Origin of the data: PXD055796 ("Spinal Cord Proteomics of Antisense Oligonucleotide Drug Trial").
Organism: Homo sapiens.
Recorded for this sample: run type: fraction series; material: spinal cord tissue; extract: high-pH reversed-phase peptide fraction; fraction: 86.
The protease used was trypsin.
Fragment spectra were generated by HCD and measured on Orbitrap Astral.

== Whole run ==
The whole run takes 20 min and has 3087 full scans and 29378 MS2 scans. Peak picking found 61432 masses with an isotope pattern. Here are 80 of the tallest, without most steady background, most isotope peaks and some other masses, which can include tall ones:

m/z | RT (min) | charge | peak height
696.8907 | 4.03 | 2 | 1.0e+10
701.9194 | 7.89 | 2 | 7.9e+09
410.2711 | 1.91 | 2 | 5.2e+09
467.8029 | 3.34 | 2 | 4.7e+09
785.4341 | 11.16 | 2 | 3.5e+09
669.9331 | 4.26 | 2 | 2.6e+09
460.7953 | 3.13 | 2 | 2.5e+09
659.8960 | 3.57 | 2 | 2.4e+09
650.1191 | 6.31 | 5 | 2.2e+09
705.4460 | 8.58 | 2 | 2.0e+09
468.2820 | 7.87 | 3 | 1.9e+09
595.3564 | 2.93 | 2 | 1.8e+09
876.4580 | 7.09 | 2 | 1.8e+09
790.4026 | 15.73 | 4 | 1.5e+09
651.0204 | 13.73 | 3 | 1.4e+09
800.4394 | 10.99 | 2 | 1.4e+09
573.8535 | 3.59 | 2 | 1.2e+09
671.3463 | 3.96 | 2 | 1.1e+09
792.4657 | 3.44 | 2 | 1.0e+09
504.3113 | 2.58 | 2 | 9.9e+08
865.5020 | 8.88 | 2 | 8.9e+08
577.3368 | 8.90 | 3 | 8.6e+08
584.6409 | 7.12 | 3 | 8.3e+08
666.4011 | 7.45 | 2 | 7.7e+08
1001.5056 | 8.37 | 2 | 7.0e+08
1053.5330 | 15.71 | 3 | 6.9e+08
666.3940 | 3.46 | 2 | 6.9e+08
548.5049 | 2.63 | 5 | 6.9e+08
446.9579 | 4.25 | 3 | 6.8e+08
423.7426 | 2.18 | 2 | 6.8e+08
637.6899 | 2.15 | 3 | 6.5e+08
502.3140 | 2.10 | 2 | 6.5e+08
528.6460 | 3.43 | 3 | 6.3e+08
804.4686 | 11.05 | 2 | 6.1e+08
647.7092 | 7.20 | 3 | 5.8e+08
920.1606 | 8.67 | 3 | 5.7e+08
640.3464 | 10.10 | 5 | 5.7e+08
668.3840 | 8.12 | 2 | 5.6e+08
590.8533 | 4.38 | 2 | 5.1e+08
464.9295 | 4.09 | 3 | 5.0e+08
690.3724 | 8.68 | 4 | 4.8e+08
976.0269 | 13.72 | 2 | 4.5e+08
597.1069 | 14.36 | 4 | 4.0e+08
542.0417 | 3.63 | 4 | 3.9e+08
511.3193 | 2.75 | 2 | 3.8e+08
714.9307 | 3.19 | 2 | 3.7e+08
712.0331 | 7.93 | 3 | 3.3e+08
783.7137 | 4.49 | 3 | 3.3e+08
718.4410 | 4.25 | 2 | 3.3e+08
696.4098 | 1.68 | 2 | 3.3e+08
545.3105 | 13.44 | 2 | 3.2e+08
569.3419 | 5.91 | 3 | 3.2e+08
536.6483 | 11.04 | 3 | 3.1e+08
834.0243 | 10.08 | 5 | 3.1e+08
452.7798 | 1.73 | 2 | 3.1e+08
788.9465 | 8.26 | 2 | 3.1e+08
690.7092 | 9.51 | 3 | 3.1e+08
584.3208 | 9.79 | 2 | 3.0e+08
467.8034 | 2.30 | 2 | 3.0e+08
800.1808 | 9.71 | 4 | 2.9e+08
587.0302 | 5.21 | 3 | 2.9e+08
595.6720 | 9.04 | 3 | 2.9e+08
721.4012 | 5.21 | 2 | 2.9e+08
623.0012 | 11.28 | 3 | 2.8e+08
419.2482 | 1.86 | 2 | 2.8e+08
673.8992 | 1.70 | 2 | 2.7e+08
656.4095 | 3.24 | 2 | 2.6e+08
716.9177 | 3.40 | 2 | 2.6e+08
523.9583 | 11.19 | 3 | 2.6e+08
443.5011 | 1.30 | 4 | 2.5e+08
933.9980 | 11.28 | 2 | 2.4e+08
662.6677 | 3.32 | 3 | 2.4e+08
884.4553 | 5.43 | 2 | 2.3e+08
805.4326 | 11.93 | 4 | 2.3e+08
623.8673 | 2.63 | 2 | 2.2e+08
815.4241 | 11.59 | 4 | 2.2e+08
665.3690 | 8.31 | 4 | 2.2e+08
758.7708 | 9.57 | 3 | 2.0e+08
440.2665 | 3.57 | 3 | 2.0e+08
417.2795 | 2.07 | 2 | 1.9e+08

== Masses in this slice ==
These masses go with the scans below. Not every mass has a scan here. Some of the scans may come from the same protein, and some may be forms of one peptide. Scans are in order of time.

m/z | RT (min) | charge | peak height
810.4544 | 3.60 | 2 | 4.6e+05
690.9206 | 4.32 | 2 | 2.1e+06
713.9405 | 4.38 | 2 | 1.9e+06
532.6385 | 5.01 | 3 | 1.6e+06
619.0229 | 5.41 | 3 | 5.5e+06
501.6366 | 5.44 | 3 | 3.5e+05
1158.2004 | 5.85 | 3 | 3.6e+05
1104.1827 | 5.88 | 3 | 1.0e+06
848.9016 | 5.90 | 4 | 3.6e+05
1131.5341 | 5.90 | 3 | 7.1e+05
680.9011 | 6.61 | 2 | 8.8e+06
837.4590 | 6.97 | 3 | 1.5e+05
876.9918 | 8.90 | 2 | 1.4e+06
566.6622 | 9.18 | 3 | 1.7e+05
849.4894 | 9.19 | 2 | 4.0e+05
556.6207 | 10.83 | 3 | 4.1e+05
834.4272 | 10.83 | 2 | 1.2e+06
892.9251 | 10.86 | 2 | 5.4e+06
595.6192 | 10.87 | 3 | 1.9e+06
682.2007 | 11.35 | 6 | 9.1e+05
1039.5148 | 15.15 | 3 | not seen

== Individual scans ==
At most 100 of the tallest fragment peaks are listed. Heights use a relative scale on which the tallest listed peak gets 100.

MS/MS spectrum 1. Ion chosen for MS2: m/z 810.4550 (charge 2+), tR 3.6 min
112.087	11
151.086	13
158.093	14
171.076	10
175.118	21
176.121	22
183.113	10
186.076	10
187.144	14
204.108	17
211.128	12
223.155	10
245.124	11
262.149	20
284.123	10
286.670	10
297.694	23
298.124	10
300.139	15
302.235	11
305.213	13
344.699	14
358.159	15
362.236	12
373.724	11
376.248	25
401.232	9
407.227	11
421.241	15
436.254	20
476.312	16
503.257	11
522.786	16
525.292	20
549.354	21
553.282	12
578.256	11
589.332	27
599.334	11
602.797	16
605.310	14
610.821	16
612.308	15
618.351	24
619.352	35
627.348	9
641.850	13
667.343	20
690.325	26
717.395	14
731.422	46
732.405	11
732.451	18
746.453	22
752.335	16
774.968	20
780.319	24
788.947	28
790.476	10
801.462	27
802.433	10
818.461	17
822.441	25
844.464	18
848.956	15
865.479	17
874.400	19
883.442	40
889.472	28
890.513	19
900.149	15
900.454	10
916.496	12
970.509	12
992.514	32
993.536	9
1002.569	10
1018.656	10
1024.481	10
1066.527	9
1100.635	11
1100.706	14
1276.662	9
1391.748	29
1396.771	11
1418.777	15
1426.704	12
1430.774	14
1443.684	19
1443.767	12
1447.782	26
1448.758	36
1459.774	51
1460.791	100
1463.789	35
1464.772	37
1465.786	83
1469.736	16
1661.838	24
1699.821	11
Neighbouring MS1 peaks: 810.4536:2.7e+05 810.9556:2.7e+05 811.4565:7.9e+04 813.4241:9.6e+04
Interpretation: [TMTpro]-AQNLSAPITSASR (confidence 0.90)
Protein: Alpha-tubulin N-acetyltransferase 1 (ATAT1, Q5SQI0)
What each peak is: 112.087 is imm R-NH3; 158.093 is y1-NH3; 175.118 is y1; 245.124 is y2-NH3; 262.149 is y2; 305.213 is tag ion; 376.248 is b1; 476.312 is a2; 503.257 is y5-H2O; 618.351 is b3; 731.422 is b4; 802.433 is y8; 818.461 is b5; 889.472 is y9; 1002.569 is y10

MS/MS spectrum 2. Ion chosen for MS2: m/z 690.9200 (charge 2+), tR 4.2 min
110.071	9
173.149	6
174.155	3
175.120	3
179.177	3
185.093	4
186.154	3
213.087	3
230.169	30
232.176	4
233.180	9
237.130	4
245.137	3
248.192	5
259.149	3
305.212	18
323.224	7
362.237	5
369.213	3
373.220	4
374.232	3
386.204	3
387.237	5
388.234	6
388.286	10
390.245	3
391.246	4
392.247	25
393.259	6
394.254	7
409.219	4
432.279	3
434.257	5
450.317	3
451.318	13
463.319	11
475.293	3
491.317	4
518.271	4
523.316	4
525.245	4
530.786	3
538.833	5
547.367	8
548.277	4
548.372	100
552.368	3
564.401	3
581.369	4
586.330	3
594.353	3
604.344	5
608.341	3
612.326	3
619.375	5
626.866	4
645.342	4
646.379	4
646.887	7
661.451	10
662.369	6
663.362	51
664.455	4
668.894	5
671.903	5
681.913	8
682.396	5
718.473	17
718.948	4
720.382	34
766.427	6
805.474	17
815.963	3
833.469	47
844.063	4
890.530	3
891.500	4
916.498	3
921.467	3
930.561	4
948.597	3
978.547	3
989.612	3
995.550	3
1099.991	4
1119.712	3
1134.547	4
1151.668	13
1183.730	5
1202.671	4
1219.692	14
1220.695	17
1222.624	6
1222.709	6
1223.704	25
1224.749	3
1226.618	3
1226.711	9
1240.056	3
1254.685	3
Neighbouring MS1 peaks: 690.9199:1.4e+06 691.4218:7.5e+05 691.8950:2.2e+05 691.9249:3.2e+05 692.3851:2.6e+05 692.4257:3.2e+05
Interpretation: [TMTpro]-SVGDGLPK[TMTpro] (confidence 0.98)
Protein: Unconventional myosin-If (MYO1F, O00160)
What each peak is: 305.212 is tag ion; 392.247 is b1; 451.318 is y1; 463.319 is a2; 491.317 is b2; 548.372 is y2; 645.342 is b4-H2O; 661.451 is y3; 663.362 is b4; 681.913 is precursor-H2O++; 682.396 is precursor-NH3++; 718.473 is y4; 720.382 is b5; 805.474 is a6; 833.469 is b6; 890.530 is y6; 989.612 is y7

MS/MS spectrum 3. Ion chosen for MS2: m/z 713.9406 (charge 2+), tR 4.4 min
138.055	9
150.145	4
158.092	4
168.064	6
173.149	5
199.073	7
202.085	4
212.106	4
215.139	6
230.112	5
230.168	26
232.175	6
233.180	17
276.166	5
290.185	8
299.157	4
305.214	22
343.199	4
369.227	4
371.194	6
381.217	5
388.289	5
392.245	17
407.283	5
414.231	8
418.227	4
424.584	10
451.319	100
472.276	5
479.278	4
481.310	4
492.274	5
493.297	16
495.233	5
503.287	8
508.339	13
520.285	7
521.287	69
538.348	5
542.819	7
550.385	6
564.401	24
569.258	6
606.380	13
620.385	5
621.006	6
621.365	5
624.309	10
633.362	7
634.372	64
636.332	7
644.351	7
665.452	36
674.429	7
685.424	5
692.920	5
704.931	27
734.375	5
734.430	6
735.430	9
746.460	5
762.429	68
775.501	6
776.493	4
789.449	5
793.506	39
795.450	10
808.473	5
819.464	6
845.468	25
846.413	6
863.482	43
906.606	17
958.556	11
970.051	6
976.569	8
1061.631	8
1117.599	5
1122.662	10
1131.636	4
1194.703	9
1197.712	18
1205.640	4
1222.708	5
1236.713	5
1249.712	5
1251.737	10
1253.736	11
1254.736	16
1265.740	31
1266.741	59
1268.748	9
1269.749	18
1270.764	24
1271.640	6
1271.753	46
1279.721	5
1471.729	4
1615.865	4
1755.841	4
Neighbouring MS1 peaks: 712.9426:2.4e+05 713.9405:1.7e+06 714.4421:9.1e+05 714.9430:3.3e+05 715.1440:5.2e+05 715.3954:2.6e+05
Interpretation: [TMTpro]-SEIQTLK[TMTpro] (confidence 0.99)
Protein: E3 ubiquitin/ISG15 ligase TRIM25 (TRIM25, Q14258)
What each peak is: 215.139 is int(TL); 230.112 is int(QT); 305.214 is tag ion; 343.199 is int(IQT); 371.194 is int(EIQ); 392.245 is b1; 451.319 is y1; 493.297 is a2; 521.287 is b2; 564.401 is y2; 606.380 is a3; 634.372 is b3; 665.452 is y3; 704.931 is precursor-H2O++; 734.430 is a4; 762.429 is b4; 775.501 is y4-H2O; 776.493 is y4-NH3; 793.506 is y4; 845.468 is b5-H2O; 863.482 is b5; 958.556 is b6-H2O; 976.569 is b6

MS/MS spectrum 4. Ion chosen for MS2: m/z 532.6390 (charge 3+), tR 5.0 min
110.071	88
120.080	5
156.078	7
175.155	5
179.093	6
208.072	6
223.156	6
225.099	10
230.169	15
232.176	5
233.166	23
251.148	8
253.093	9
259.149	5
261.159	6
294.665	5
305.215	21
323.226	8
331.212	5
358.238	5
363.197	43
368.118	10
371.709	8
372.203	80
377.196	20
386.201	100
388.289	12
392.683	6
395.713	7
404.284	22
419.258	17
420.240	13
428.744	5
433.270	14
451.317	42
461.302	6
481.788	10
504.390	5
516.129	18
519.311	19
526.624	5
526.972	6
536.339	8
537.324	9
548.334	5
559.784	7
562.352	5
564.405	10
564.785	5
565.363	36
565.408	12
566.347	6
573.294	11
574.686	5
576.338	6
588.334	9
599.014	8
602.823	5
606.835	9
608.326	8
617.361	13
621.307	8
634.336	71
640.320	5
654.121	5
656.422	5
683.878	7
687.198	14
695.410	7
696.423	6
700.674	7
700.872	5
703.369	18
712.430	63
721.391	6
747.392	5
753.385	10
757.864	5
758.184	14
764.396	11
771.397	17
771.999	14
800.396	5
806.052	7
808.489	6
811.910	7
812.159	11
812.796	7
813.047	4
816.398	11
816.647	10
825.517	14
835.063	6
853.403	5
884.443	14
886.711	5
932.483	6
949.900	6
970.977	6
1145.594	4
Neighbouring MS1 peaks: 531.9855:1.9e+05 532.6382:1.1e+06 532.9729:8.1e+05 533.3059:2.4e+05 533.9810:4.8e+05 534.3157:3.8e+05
Interpretation: [TMTpro]-VDN[Deamidated]HLFNK[TMTpro] (confidence 0.99)
Protein: Phosphatidylinositol 5-phosphate 4-kinase type-2 alpha (PIP4K2A, P48426) (or a close relative)
What each peak is: 110.071 is imm H; 120.080 is imm F; 223.156 is int(HL-CO); 225.099 is int(N[Deamidated]H-CO); 233.166 is int(LF-CO); 251.148 is int(HL); 253.093 is int(N[Deamidated]H); 261.159 is int(LF); 305.215 is tag ion; 368.118 is int(DN[Deamidated]H); 377.196 is b4-H2O++; 386.201 is b4++; 404.284 is b1; 451.317 is y1; 481.788 is y5++; 519.311 is b2; 548.334 is y2-NH3; 564.785 is b7-NH3++; 565.363 is y2; 573.294 is b7++; 634.336 is b3; 695.410 is y3-NH3; 712.430 is y3; 753.385 is b4-H2O; 771.397 is b4; 808.489 is y4-NH3; 825.517 is y4; 1145.594 is b7

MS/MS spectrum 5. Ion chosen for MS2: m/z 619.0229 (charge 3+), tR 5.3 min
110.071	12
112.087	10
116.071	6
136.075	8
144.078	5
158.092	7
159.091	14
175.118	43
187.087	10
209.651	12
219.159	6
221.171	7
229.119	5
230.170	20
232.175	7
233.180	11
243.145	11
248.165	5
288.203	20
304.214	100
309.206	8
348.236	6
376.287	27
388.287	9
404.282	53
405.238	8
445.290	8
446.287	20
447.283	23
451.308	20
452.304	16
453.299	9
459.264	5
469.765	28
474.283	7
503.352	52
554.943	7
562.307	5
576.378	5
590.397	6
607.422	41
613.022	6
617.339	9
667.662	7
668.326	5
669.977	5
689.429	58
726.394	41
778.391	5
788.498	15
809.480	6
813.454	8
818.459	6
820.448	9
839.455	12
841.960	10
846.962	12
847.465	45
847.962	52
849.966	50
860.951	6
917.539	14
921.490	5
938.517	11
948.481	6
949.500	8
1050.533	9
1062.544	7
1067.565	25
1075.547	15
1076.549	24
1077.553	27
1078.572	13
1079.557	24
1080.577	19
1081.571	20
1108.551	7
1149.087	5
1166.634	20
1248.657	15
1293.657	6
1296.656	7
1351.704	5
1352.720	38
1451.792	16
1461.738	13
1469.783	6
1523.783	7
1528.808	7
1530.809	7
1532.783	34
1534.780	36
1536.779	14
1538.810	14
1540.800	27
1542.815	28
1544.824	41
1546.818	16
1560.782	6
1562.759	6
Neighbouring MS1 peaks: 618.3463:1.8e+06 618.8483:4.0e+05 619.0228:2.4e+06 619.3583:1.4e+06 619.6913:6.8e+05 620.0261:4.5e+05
Interpretation: [TMTpro]-VVWVEESDK[TMTpro]R (confidence 0.99)
Protein: ATP-dependent RNA helicase DDX3X (DDX3X, O00571)
What each peak is: 112.087 is imm R-NH3; 158.092 is y1-NH3; 159.091 is imm W; 175.118 is y1; 304.214 is y2++; 376.287 is a1; 404.282 is b1; 405.238 is y4++; 469.765 is y5++; 503.352 is b2; 590.397 is y2-NH3; 607.422 is y2; 613.022 is precursor-H2O+++; 689.429 is b3; 726.394 is y9++; 788.498 is b4; 809.480 is y4; 917.539 is b5; 921.490 is y5-NH3; 938.517 is y5; 1050.533 is y6-NH3; 1067.565 is y6; 1166.634 is y7; 1248.657 is b8; 1352.720 is y8; 1451.792 is y9

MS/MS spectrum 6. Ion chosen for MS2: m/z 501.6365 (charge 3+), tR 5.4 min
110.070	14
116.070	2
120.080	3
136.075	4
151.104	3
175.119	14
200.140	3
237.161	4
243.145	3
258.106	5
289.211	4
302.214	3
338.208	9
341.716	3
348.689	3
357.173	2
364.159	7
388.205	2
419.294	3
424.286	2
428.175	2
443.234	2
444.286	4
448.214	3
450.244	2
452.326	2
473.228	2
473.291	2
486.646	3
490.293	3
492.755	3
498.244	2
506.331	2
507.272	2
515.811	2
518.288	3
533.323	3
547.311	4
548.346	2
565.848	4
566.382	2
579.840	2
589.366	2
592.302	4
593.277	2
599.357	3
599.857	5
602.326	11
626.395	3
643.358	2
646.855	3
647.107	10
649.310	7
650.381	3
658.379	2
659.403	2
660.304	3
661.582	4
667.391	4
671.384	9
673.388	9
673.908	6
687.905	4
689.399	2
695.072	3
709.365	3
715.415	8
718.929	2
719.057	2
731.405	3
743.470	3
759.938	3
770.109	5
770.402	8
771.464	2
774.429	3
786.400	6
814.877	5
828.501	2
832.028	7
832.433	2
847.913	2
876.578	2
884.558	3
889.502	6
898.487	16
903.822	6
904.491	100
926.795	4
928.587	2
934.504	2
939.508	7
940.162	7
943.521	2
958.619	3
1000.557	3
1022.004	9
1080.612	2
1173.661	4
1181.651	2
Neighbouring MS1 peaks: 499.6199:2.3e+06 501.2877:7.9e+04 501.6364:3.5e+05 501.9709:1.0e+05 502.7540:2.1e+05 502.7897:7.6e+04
Interpretation: [TMTpro]-RVDLLEQVAR (confidence 0.90)
Protein: Nesprin-3 (SYNE3, Q6ZMZ3)
What each peak is: 175.119 is y1; 338.208 is b3++; 473.291 is y4; 515.811 is b6++; 579.840 is b7++; 602.326 is y5; 658.379 is b3-NH3; 715.415 is y6; 771.464 is b4-NH3; 828.501 is y7; 884.558 is b5-NH3; 943.521 is y8

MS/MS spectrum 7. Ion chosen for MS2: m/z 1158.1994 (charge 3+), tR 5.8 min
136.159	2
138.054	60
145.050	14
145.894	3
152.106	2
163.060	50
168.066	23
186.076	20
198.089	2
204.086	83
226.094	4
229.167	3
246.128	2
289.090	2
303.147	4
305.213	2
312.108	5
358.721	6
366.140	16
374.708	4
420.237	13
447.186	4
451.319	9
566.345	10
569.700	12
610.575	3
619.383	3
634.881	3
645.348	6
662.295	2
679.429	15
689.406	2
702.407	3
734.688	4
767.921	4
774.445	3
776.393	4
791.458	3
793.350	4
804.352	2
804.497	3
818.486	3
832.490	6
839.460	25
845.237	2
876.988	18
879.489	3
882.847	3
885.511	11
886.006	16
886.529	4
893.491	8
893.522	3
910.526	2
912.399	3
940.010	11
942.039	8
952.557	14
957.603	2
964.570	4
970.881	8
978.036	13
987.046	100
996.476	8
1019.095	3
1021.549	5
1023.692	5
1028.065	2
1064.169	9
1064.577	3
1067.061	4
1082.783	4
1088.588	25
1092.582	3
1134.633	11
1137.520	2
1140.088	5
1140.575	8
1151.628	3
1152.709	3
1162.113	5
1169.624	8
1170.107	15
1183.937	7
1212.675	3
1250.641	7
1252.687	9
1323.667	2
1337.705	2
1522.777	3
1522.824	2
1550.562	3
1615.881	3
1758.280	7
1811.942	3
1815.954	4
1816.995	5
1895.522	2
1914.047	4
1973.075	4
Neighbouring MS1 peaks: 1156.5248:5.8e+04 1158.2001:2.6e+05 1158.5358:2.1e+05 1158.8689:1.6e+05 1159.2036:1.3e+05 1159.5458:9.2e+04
Interpretation: [TMTpro]-N[Glycan:HexNAc2Hex8]VTAQIC[Carbamidomethyl]IDK[TMTpro] (confidence 0.90)
Protein: Collagen alpha-1(VI) chain (COL6A1, P12109)
What each peak is: 138.054 is HexNAc fragment; 168.066 is HexNAc-2H2O; 186.076 is HexNAc-H2O; 204.086 is HexNAc; 305.213 is tag ion; 366.140 is HexHexNAc; 420.237 is y4++; 451.319 is y1; 566.345 is y2; 679.429 is y3; 839.460 is y4; 885.511 is Y0++; 886.006 is Y0++ M+1; 987.046 is Y1++; 1088.588 is Y2++; 1151.628 is y7; 1250.641 is Y4++; 1252.687 is y8; 1973.075 is Y1

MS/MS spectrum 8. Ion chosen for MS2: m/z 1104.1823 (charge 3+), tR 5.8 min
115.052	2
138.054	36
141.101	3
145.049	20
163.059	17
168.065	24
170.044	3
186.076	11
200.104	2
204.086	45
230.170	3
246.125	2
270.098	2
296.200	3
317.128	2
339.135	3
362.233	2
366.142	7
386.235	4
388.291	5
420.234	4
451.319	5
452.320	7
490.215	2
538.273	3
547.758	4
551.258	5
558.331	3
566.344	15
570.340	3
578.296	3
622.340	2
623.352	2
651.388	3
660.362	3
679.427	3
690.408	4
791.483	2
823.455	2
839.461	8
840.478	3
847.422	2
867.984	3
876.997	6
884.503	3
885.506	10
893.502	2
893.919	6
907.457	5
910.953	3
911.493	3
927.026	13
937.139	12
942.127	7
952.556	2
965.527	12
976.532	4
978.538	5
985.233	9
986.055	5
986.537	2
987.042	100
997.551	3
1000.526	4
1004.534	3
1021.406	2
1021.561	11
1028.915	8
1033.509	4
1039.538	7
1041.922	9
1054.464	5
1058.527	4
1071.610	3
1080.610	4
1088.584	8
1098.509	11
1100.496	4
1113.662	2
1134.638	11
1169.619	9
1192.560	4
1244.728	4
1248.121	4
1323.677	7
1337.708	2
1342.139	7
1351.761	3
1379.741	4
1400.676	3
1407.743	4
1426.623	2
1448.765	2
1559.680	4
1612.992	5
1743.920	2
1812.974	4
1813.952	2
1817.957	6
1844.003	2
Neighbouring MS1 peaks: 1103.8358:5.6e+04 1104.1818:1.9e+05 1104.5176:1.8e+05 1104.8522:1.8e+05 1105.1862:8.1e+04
Interpretation: [TMTpro]-N[Glycan:HexNAc2Hex7]VTAQIC[Carbamidomethyl]IDK[TMTpro] (confidence 0.90)
Protein: Collagen alpha-1(VI) chain (COL6A1, P12109)
What each peak is: 138.054 is HexNAc fragment; 168.065 is HexNAc-2H2O; 186.076 is HexNAc-H2O; 200.104 is int(AQ); 204.086 is HexNAc; 366.142 is HexHexNAc; 420.234 is y4++; 451.319 is y1; 566.344 is y2; 679.427 is y3; 690.408 is b4; 839.461 is y4; 885.506 is Y0++; 952.556 is y5; 987.042 is Y1++; 1080.610 is y6; 1088.584 is Y2++; 1169.619 is Y3++; 1351.761 is y9

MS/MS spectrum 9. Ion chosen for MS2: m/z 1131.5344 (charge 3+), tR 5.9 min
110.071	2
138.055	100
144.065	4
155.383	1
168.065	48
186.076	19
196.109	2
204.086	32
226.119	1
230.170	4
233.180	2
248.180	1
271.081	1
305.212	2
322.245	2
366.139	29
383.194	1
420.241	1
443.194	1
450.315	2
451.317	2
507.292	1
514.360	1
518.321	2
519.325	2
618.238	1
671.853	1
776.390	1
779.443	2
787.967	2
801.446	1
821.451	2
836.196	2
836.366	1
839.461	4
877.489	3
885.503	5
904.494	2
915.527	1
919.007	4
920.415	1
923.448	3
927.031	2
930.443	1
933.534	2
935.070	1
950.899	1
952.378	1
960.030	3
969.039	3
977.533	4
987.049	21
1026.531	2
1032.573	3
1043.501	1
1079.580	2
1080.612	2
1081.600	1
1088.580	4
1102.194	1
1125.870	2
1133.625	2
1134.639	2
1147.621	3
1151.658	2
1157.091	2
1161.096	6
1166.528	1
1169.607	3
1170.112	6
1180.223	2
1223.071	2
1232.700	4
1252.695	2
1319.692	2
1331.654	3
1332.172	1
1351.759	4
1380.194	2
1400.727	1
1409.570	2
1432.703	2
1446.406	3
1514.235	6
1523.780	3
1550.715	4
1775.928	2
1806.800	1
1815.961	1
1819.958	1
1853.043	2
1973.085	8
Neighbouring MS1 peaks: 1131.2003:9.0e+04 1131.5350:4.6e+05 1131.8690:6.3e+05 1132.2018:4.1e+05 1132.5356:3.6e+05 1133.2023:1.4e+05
Interpretation: [TMTpro]-N[Glycan:HexNAc4Hex5]VTAQIC[Carbamidomethyl]IDK[TMTpro] (confidence 0.90)
Protein: Collagen alpha-1(VI) chain (COL6A1, P12109)
What each peak is: 138.055 is HexNAc fragment; 144.065 is HexNAc fragment; 168.065 is HexNAc-2H2O; 186.076 is HexNAc-H2O; 204.086 is HexNAc; 305.212 is tag ion; 366.139 is HexHexNAc; 420.241 is y4++; 451.317 is y1; 518.321 is b2; 801.446 is b5-NH3; 821.451 is y4-H2O; 839.461 is y4; 885.503 is Y0++; 987.049 is Y1++; 1080.612 is y6; 1088.580 is Y2++; 1133.625 is y7-H2O; 1134.639 is y7-H2O M+1; 1151.658 is y7; 1169.607 is Y3++; 1170.112 is Y3++ M+1; 1252.695 is y8; 1319.692 is b9; 1331.654 is Y5++; 1351.759 is y9; 1973.085 is Y1

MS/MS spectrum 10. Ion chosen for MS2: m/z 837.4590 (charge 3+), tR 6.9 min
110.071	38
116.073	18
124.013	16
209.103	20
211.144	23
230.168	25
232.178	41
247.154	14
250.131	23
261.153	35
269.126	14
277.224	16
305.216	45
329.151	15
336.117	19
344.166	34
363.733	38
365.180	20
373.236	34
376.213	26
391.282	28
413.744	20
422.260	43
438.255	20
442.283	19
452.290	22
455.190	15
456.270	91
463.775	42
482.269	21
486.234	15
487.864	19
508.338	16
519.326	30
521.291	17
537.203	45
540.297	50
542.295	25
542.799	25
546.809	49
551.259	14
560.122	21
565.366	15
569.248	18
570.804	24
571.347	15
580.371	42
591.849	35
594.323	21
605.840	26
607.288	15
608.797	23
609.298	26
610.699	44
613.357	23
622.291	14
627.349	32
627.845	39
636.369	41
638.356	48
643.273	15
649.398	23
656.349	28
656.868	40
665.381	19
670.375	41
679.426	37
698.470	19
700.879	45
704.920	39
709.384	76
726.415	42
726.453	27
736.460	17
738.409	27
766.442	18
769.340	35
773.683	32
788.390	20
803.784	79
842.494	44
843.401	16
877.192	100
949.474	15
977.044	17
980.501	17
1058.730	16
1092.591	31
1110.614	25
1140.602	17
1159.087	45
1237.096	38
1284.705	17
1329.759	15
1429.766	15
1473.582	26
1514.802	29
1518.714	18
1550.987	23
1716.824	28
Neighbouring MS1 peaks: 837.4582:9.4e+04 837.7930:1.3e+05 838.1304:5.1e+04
Interpretation: [TMTpro]-GR[Deamidated]LHGQEGLFPGNYVEK[TMTpro] (confidence 0.80)
Protein: Unconventional myosin-If (MYO1F, O00160), if the peptide is right
What each peak is: 110.071 is imm H; 413.744 is b5++; 519.326 is b2; 542.295 is b7++; 542.799 is b7++ M+1; 546.809 is y7-H2O++; 570.804 is b8++; 627.349 is b9++; 627.845 is b9++ M+1; 679.426 is y3; 700.879 is b10++; 842.494 is y4; 1092.591 is y7-H2O; 1110.614 is y7; 1140.602 is b8

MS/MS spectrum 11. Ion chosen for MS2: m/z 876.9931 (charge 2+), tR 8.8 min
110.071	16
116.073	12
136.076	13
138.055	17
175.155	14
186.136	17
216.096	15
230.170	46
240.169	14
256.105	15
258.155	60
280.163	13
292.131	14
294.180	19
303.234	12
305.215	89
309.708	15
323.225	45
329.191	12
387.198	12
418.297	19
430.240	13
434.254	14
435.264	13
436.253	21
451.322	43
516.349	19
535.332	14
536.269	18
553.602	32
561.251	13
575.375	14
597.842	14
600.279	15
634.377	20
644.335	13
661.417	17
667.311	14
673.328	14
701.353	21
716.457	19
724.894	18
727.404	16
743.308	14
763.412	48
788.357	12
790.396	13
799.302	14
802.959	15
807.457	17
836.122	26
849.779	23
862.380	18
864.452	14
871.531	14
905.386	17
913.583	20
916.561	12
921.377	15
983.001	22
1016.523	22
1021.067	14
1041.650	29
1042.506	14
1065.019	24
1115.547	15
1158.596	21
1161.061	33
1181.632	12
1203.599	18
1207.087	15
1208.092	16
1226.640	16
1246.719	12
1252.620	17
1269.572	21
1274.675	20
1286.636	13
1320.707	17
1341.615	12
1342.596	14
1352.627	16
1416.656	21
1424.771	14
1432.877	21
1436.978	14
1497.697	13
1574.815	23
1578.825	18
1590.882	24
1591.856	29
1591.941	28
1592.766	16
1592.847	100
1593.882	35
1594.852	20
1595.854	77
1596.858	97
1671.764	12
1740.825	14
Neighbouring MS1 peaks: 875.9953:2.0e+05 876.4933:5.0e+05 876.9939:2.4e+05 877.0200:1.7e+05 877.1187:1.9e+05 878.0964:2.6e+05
Interpretation: no confident match

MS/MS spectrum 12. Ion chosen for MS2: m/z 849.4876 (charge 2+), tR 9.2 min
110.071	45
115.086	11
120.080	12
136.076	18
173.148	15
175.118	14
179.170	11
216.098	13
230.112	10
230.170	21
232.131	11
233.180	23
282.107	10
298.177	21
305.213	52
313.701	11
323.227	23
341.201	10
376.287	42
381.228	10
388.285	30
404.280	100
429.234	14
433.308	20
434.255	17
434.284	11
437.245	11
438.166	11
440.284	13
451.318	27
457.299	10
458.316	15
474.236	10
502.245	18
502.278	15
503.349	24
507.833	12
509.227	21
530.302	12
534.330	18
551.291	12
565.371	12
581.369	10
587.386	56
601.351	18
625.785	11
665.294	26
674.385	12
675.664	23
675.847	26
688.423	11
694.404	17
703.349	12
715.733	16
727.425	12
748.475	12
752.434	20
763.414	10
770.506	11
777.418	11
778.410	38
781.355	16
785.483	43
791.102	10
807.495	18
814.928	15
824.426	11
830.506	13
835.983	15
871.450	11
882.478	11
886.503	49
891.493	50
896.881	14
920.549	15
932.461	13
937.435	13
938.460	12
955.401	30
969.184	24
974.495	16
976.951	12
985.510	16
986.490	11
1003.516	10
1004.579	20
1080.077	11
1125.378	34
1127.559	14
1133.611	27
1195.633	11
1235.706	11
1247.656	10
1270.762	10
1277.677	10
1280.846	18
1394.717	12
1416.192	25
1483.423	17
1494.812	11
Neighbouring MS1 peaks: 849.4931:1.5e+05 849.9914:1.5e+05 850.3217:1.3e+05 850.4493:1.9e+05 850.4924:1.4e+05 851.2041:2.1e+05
Interpretation: [TMTpro]-VVC[Carbamidomethyl]DLIENK[TMTpro] (confidence 0.99)
Protein: Unconventional myosin-If (MYO1F, O00160)
What each peak is: 305.213 is tag ion; 376.287 is a1; 404.280 is b1; 433.308 is y1-H2O; 451.318 is y1; 503.349 is b2; 565.371 is y2; 694.404 is y3; 778.410 is b4; 807.495 is y4; 891.493 is b5; 1004.579 is b6; 1133.611 is b7; 1195.633 is y7; 1247.656 is b8; 1277.677 is y8-NH3

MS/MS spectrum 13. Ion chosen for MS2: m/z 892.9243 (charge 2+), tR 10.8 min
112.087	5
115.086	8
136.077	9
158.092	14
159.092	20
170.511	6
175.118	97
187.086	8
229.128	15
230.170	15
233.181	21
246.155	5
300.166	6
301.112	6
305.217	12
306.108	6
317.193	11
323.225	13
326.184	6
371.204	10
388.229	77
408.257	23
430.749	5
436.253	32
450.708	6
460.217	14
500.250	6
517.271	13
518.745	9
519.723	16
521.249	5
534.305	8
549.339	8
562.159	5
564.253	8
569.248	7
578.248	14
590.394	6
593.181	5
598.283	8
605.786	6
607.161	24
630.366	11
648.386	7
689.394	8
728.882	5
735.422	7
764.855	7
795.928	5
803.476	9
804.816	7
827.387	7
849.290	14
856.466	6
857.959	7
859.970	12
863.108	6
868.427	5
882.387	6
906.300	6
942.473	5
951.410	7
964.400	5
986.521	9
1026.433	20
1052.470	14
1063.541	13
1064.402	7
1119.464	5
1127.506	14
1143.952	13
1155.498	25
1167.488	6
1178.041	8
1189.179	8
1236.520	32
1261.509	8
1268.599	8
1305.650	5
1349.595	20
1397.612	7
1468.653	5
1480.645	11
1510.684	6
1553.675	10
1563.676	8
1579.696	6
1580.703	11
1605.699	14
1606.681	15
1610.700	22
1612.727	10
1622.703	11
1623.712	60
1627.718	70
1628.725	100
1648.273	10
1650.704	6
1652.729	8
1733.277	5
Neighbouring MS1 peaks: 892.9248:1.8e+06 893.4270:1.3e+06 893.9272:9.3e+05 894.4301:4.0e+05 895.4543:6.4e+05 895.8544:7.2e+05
Interpretation: [TMTpro]-MGIEQNMC[Carbamidomethyl]EVNR (confidence 0.85)
Protein: Serine-protein kinase ATM (ATM, Q13315)
What each peak is: 112.087 is imm R-NH3; 158.092 is y1-NH3; 175.118 is y1; 371.204 is y3-NH3; 388.229 is y3; 408.257 is a1; 436.253 is b1; 517.271 is y4; 1349.595 is y11; 1397.612 is b9

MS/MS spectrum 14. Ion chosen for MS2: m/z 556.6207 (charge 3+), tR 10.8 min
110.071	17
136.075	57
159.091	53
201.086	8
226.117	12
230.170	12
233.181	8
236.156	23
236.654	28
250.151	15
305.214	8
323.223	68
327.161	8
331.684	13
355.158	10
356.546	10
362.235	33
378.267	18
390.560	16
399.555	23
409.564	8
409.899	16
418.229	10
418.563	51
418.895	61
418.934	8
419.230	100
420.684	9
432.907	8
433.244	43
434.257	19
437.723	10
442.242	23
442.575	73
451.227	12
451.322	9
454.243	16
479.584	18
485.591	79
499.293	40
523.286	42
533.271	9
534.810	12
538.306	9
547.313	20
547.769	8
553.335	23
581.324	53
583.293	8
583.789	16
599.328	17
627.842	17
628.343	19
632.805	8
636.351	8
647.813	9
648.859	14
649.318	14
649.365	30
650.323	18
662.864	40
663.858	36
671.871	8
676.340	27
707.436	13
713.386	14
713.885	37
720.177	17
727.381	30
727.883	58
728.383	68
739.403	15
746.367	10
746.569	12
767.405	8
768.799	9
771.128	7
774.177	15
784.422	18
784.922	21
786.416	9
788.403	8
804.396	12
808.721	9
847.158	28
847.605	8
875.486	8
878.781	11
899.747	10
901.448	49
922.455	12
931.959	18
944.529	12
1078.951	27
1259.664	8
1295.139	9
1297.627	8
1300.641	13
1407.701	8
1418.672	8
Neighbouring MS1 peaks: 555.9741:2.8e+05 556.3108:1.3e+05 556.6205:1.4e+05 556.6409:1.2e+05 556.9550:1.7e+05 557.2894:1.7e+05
Interpretation: [TMTpro]-EFWPQEVWSR (confidence 0.90)
Protein: Squalene synthase (FDFT1, P37268)
What each peak is: 159.091 is imm W; 305.214 is tag ion; 434.257 is b1; 451.227 is y7++; 553.335 is a2; 581.324 is b2; 676.340 is y5; 739.403 is a3; 767.405 is b3; 804.396 is y6; 901.448 is y7

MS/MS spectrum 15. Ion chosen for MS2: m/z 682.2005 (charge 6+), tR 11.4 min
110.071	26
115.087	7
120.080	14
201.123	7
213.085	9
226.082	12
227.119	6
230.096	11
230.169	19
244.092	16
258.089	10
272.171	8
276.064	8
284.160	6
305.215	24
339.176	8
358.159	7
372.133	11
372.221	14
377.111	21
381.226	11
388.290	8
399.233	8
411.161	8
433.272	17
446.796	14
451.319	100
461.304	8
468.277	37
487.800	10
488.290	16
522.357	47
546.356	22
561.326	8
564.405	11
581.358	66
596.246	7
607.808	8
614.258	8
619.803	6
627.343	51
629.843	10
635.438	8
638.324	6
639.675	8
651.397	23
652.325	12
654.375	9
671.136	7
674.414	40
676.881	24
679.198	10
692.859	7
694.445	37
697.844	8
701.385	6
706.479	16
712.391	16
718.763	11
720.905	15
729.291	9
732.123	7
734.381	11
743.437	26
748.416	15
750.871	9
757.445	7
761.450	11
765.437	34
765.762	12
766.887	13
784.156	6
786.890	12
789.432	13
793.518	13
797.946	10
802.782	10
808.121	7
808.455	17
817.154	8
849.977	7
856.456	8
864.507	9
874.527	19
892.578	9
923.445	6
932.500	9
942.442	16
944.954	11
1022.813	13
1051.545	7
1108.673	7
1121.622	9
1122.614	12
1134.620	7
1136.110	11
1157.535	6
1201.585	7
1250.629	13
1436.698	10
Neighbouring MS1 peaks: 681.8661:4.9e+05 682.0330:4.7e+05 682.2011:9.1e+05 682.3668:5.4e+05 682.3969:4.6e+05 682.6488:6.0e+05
Interpretation: [TMTpro]-YLIVVTDGHPLEGYK[TMTpro]EPC[Carbamidomethyl]GGLEDAVNEAK[TMTpro] picked at isotope +2 (confidence 0.90)
Protein: Collagen alpha-1(VI) chain (COL6A1, P12109)
What each peak is: 110.071 is imm H; 305.215 is tag ion; 358.159 is int(LED); 372.133 is int(PC[Carbamidomethyl]GG); 411.161 is int(TDGH); 451.319 is y1; 468.277 is b1; 522.357 is y2; 581.358 is b2; 614.258 is int(PC[Carbamidomethyl]GGLE); 651.397 is y3; 694.445 is b3; 748.416 is y4-NH3; 765.437 is y4; 793.518 is b4; 808.455 is b16+++; 849.977 is b13++; 864.507 is y5; 892.578 is b5; 1108.673 is b7

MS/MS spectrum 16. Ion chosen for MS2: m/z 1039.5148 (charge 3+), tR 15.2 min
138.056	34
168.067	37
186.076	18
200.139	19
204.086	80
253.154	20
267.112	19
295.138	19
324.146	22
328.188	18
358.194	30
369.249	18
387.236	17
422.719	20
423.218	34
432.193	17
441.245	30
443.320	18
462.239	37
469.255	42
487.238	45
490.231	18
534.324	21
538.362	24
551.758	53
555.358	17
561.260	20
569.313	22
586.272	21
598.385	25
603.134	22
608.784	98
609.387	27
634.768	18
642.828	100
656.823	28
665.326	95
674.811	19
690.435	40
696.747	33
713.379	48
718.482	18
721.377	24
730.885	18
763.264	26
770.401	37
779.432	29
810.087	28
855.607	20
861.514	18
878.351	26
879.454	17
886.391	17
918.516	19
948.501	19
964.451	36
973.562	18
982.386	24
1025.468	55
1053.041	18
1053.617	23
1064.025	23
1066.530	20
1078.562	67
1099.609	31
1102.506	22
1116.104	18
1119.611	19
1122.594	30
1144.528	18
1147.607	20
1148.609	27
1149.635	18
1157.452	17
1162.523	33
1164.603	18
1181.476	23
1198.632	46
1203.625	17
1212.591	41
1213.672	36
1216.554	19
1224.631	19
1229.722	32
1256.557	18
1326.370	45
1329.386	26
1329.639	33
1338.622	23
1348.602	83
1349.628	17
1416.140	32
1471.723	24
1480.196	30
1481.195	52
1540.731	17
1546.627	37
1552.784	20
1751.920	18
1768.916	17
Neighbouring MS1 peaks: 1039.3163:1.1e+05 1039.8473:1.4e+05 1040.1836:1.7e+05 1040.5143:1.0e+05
Interpretation: [TMTpro]-HLC[Carbamidomethyl]EEENLLQVVWHSMQDEFIR (confidence 0.99)
Protein: Exocyst complex component 1 (EXOC1, Q9NV70)
What each peak is: 358.194 is b3++; 422.719 is b4++; 487.238 is b5++; 551.758 is b6++; 555.358 is b2; 608.784 is b7++; 656.823 is b8-NH3++; 665.326 is b8++; 674.811 is y10++; 1025.468 is y8; 1064.025 is y17-NH3++; 1102.506 is b6; 1144.528 is y9-H2O; 1162.523 is y9; 1216.554 is b7; 1329.639 is b8; 1348.602 is y10; 1471.723 is b21++; 1552.784 is b10-H2O; 1751.920 is b12-NH3; 1768.916 is b12

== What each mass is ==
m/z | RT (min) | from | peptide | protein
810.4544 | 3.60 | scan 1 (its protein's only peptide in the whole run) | [TMTpro]-AQNLSAPITSASR | ATAT1 (rests on one peptide)
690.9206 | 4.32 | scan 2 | [TMTpro]-SVGDGLPK[TMTpro] | MYO1F
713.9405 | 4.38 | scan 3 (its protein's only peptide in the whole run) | [TMTpro]-SEIQTLK[TMTpro] | TRIM25 (rests on one peptide)
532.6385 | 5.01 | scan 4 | [TMTpro]-VDN[Deamidated]HLFNK[TMTpro] | PIP4K2A (or a close relative)
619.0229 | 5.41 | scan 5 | [TMTpro]-VVWVEESDK[TMTpro]R | DDX3X
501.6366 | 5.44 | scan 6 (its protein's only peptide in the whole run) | [TMTpro]-RVDLLEQVAR | SYNE3 (rests on one peptide)
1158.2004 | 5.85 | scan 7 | [TMTpro]-N[Glycan:HexNAc2Hex8]VTAQIC[Carbamidomethyl]IDK[TMTpro] | COL6A1
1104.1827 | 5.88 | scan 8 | [TMTpro]-N[Glycan:HexNAc2Hex7]VTAQIC[Carbamidomethyl]IDK[TMTpro] | COL6A1
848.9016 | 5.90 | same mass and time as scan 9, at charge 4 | [TMTpro]-N[Glycan:HexNAc4Hex5]VTAQIC[Carbamidomethyl]IDK[TMTpro] | COL6A1
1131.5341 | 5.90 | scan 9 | [TMTpro]-N[Glycan:HexNAc4Hex5]VTAQIC[Carbamidomethyl]IDK[TMTpro] | COL6A1
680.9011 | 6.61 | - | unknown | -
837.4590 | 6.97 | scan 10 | [TMTpro]-GR[Deamidated]LHGQEGLFPGNYVEK[TMTpro] (uncertain) | MYO1F, if the peptide is right
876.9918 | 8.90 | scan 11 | unknown | -
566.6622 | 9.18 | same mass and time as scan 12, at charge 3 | [TMTpro]-VVC[Carbamidomethyl]DLIENK[TMTpro] | MYO1F
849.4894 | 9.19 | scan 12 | [TMTpro]-VVC[Carbamidomethyl]DLIENK[TMTpro] | MYO1F
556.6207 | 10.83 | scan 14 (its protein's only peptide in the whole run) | [TMTpro]-EFWPQEVWSR | FDFT1 (rests on one peptide)
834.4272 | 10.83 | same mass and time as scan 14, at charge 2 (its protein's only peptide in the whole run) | [TMTpro]-EFWPQEVWSR | FDFT1 (rests on one peptide)
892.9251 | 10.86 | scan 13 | [TMTpro]-MGIEQNMC[Carbamidomethyl]EVNR | ATM
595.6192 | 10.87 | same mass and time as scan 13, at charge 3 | [TMTpro]-MGIEQNMC[Carbamidomethyl]EVNR | ATM
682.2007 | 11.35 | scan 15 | [TMTpro]-YLIVVTDGHPLEGYK[TMTpro]EPC[Carbamidomethyl]GGLEDAVNEAK[TMTpro] picked at isotope +2 | COL6A1
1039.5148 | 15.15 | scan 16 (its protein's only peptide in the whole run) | [TMTpro]-HLC[Carbamidomethyl]EEENLLQVVWHSMQDEFIR | EXOC1 (rests on one peptide)

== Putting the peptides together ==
- Scans 2 and 12: 2 peptides of Unconventional myosin-If (MYO1F, O00160). These scans cover residues 443-451 and 914-921 of its 1098 residues. Scan 10 may belong here too.
- Scans 7, 8, 9 and 15: 2 peptides of Collagen alpha-1(VI) chain (COL6A1, P12109). These scans cover residues 152-180 and 804-813 of its 1028 residues.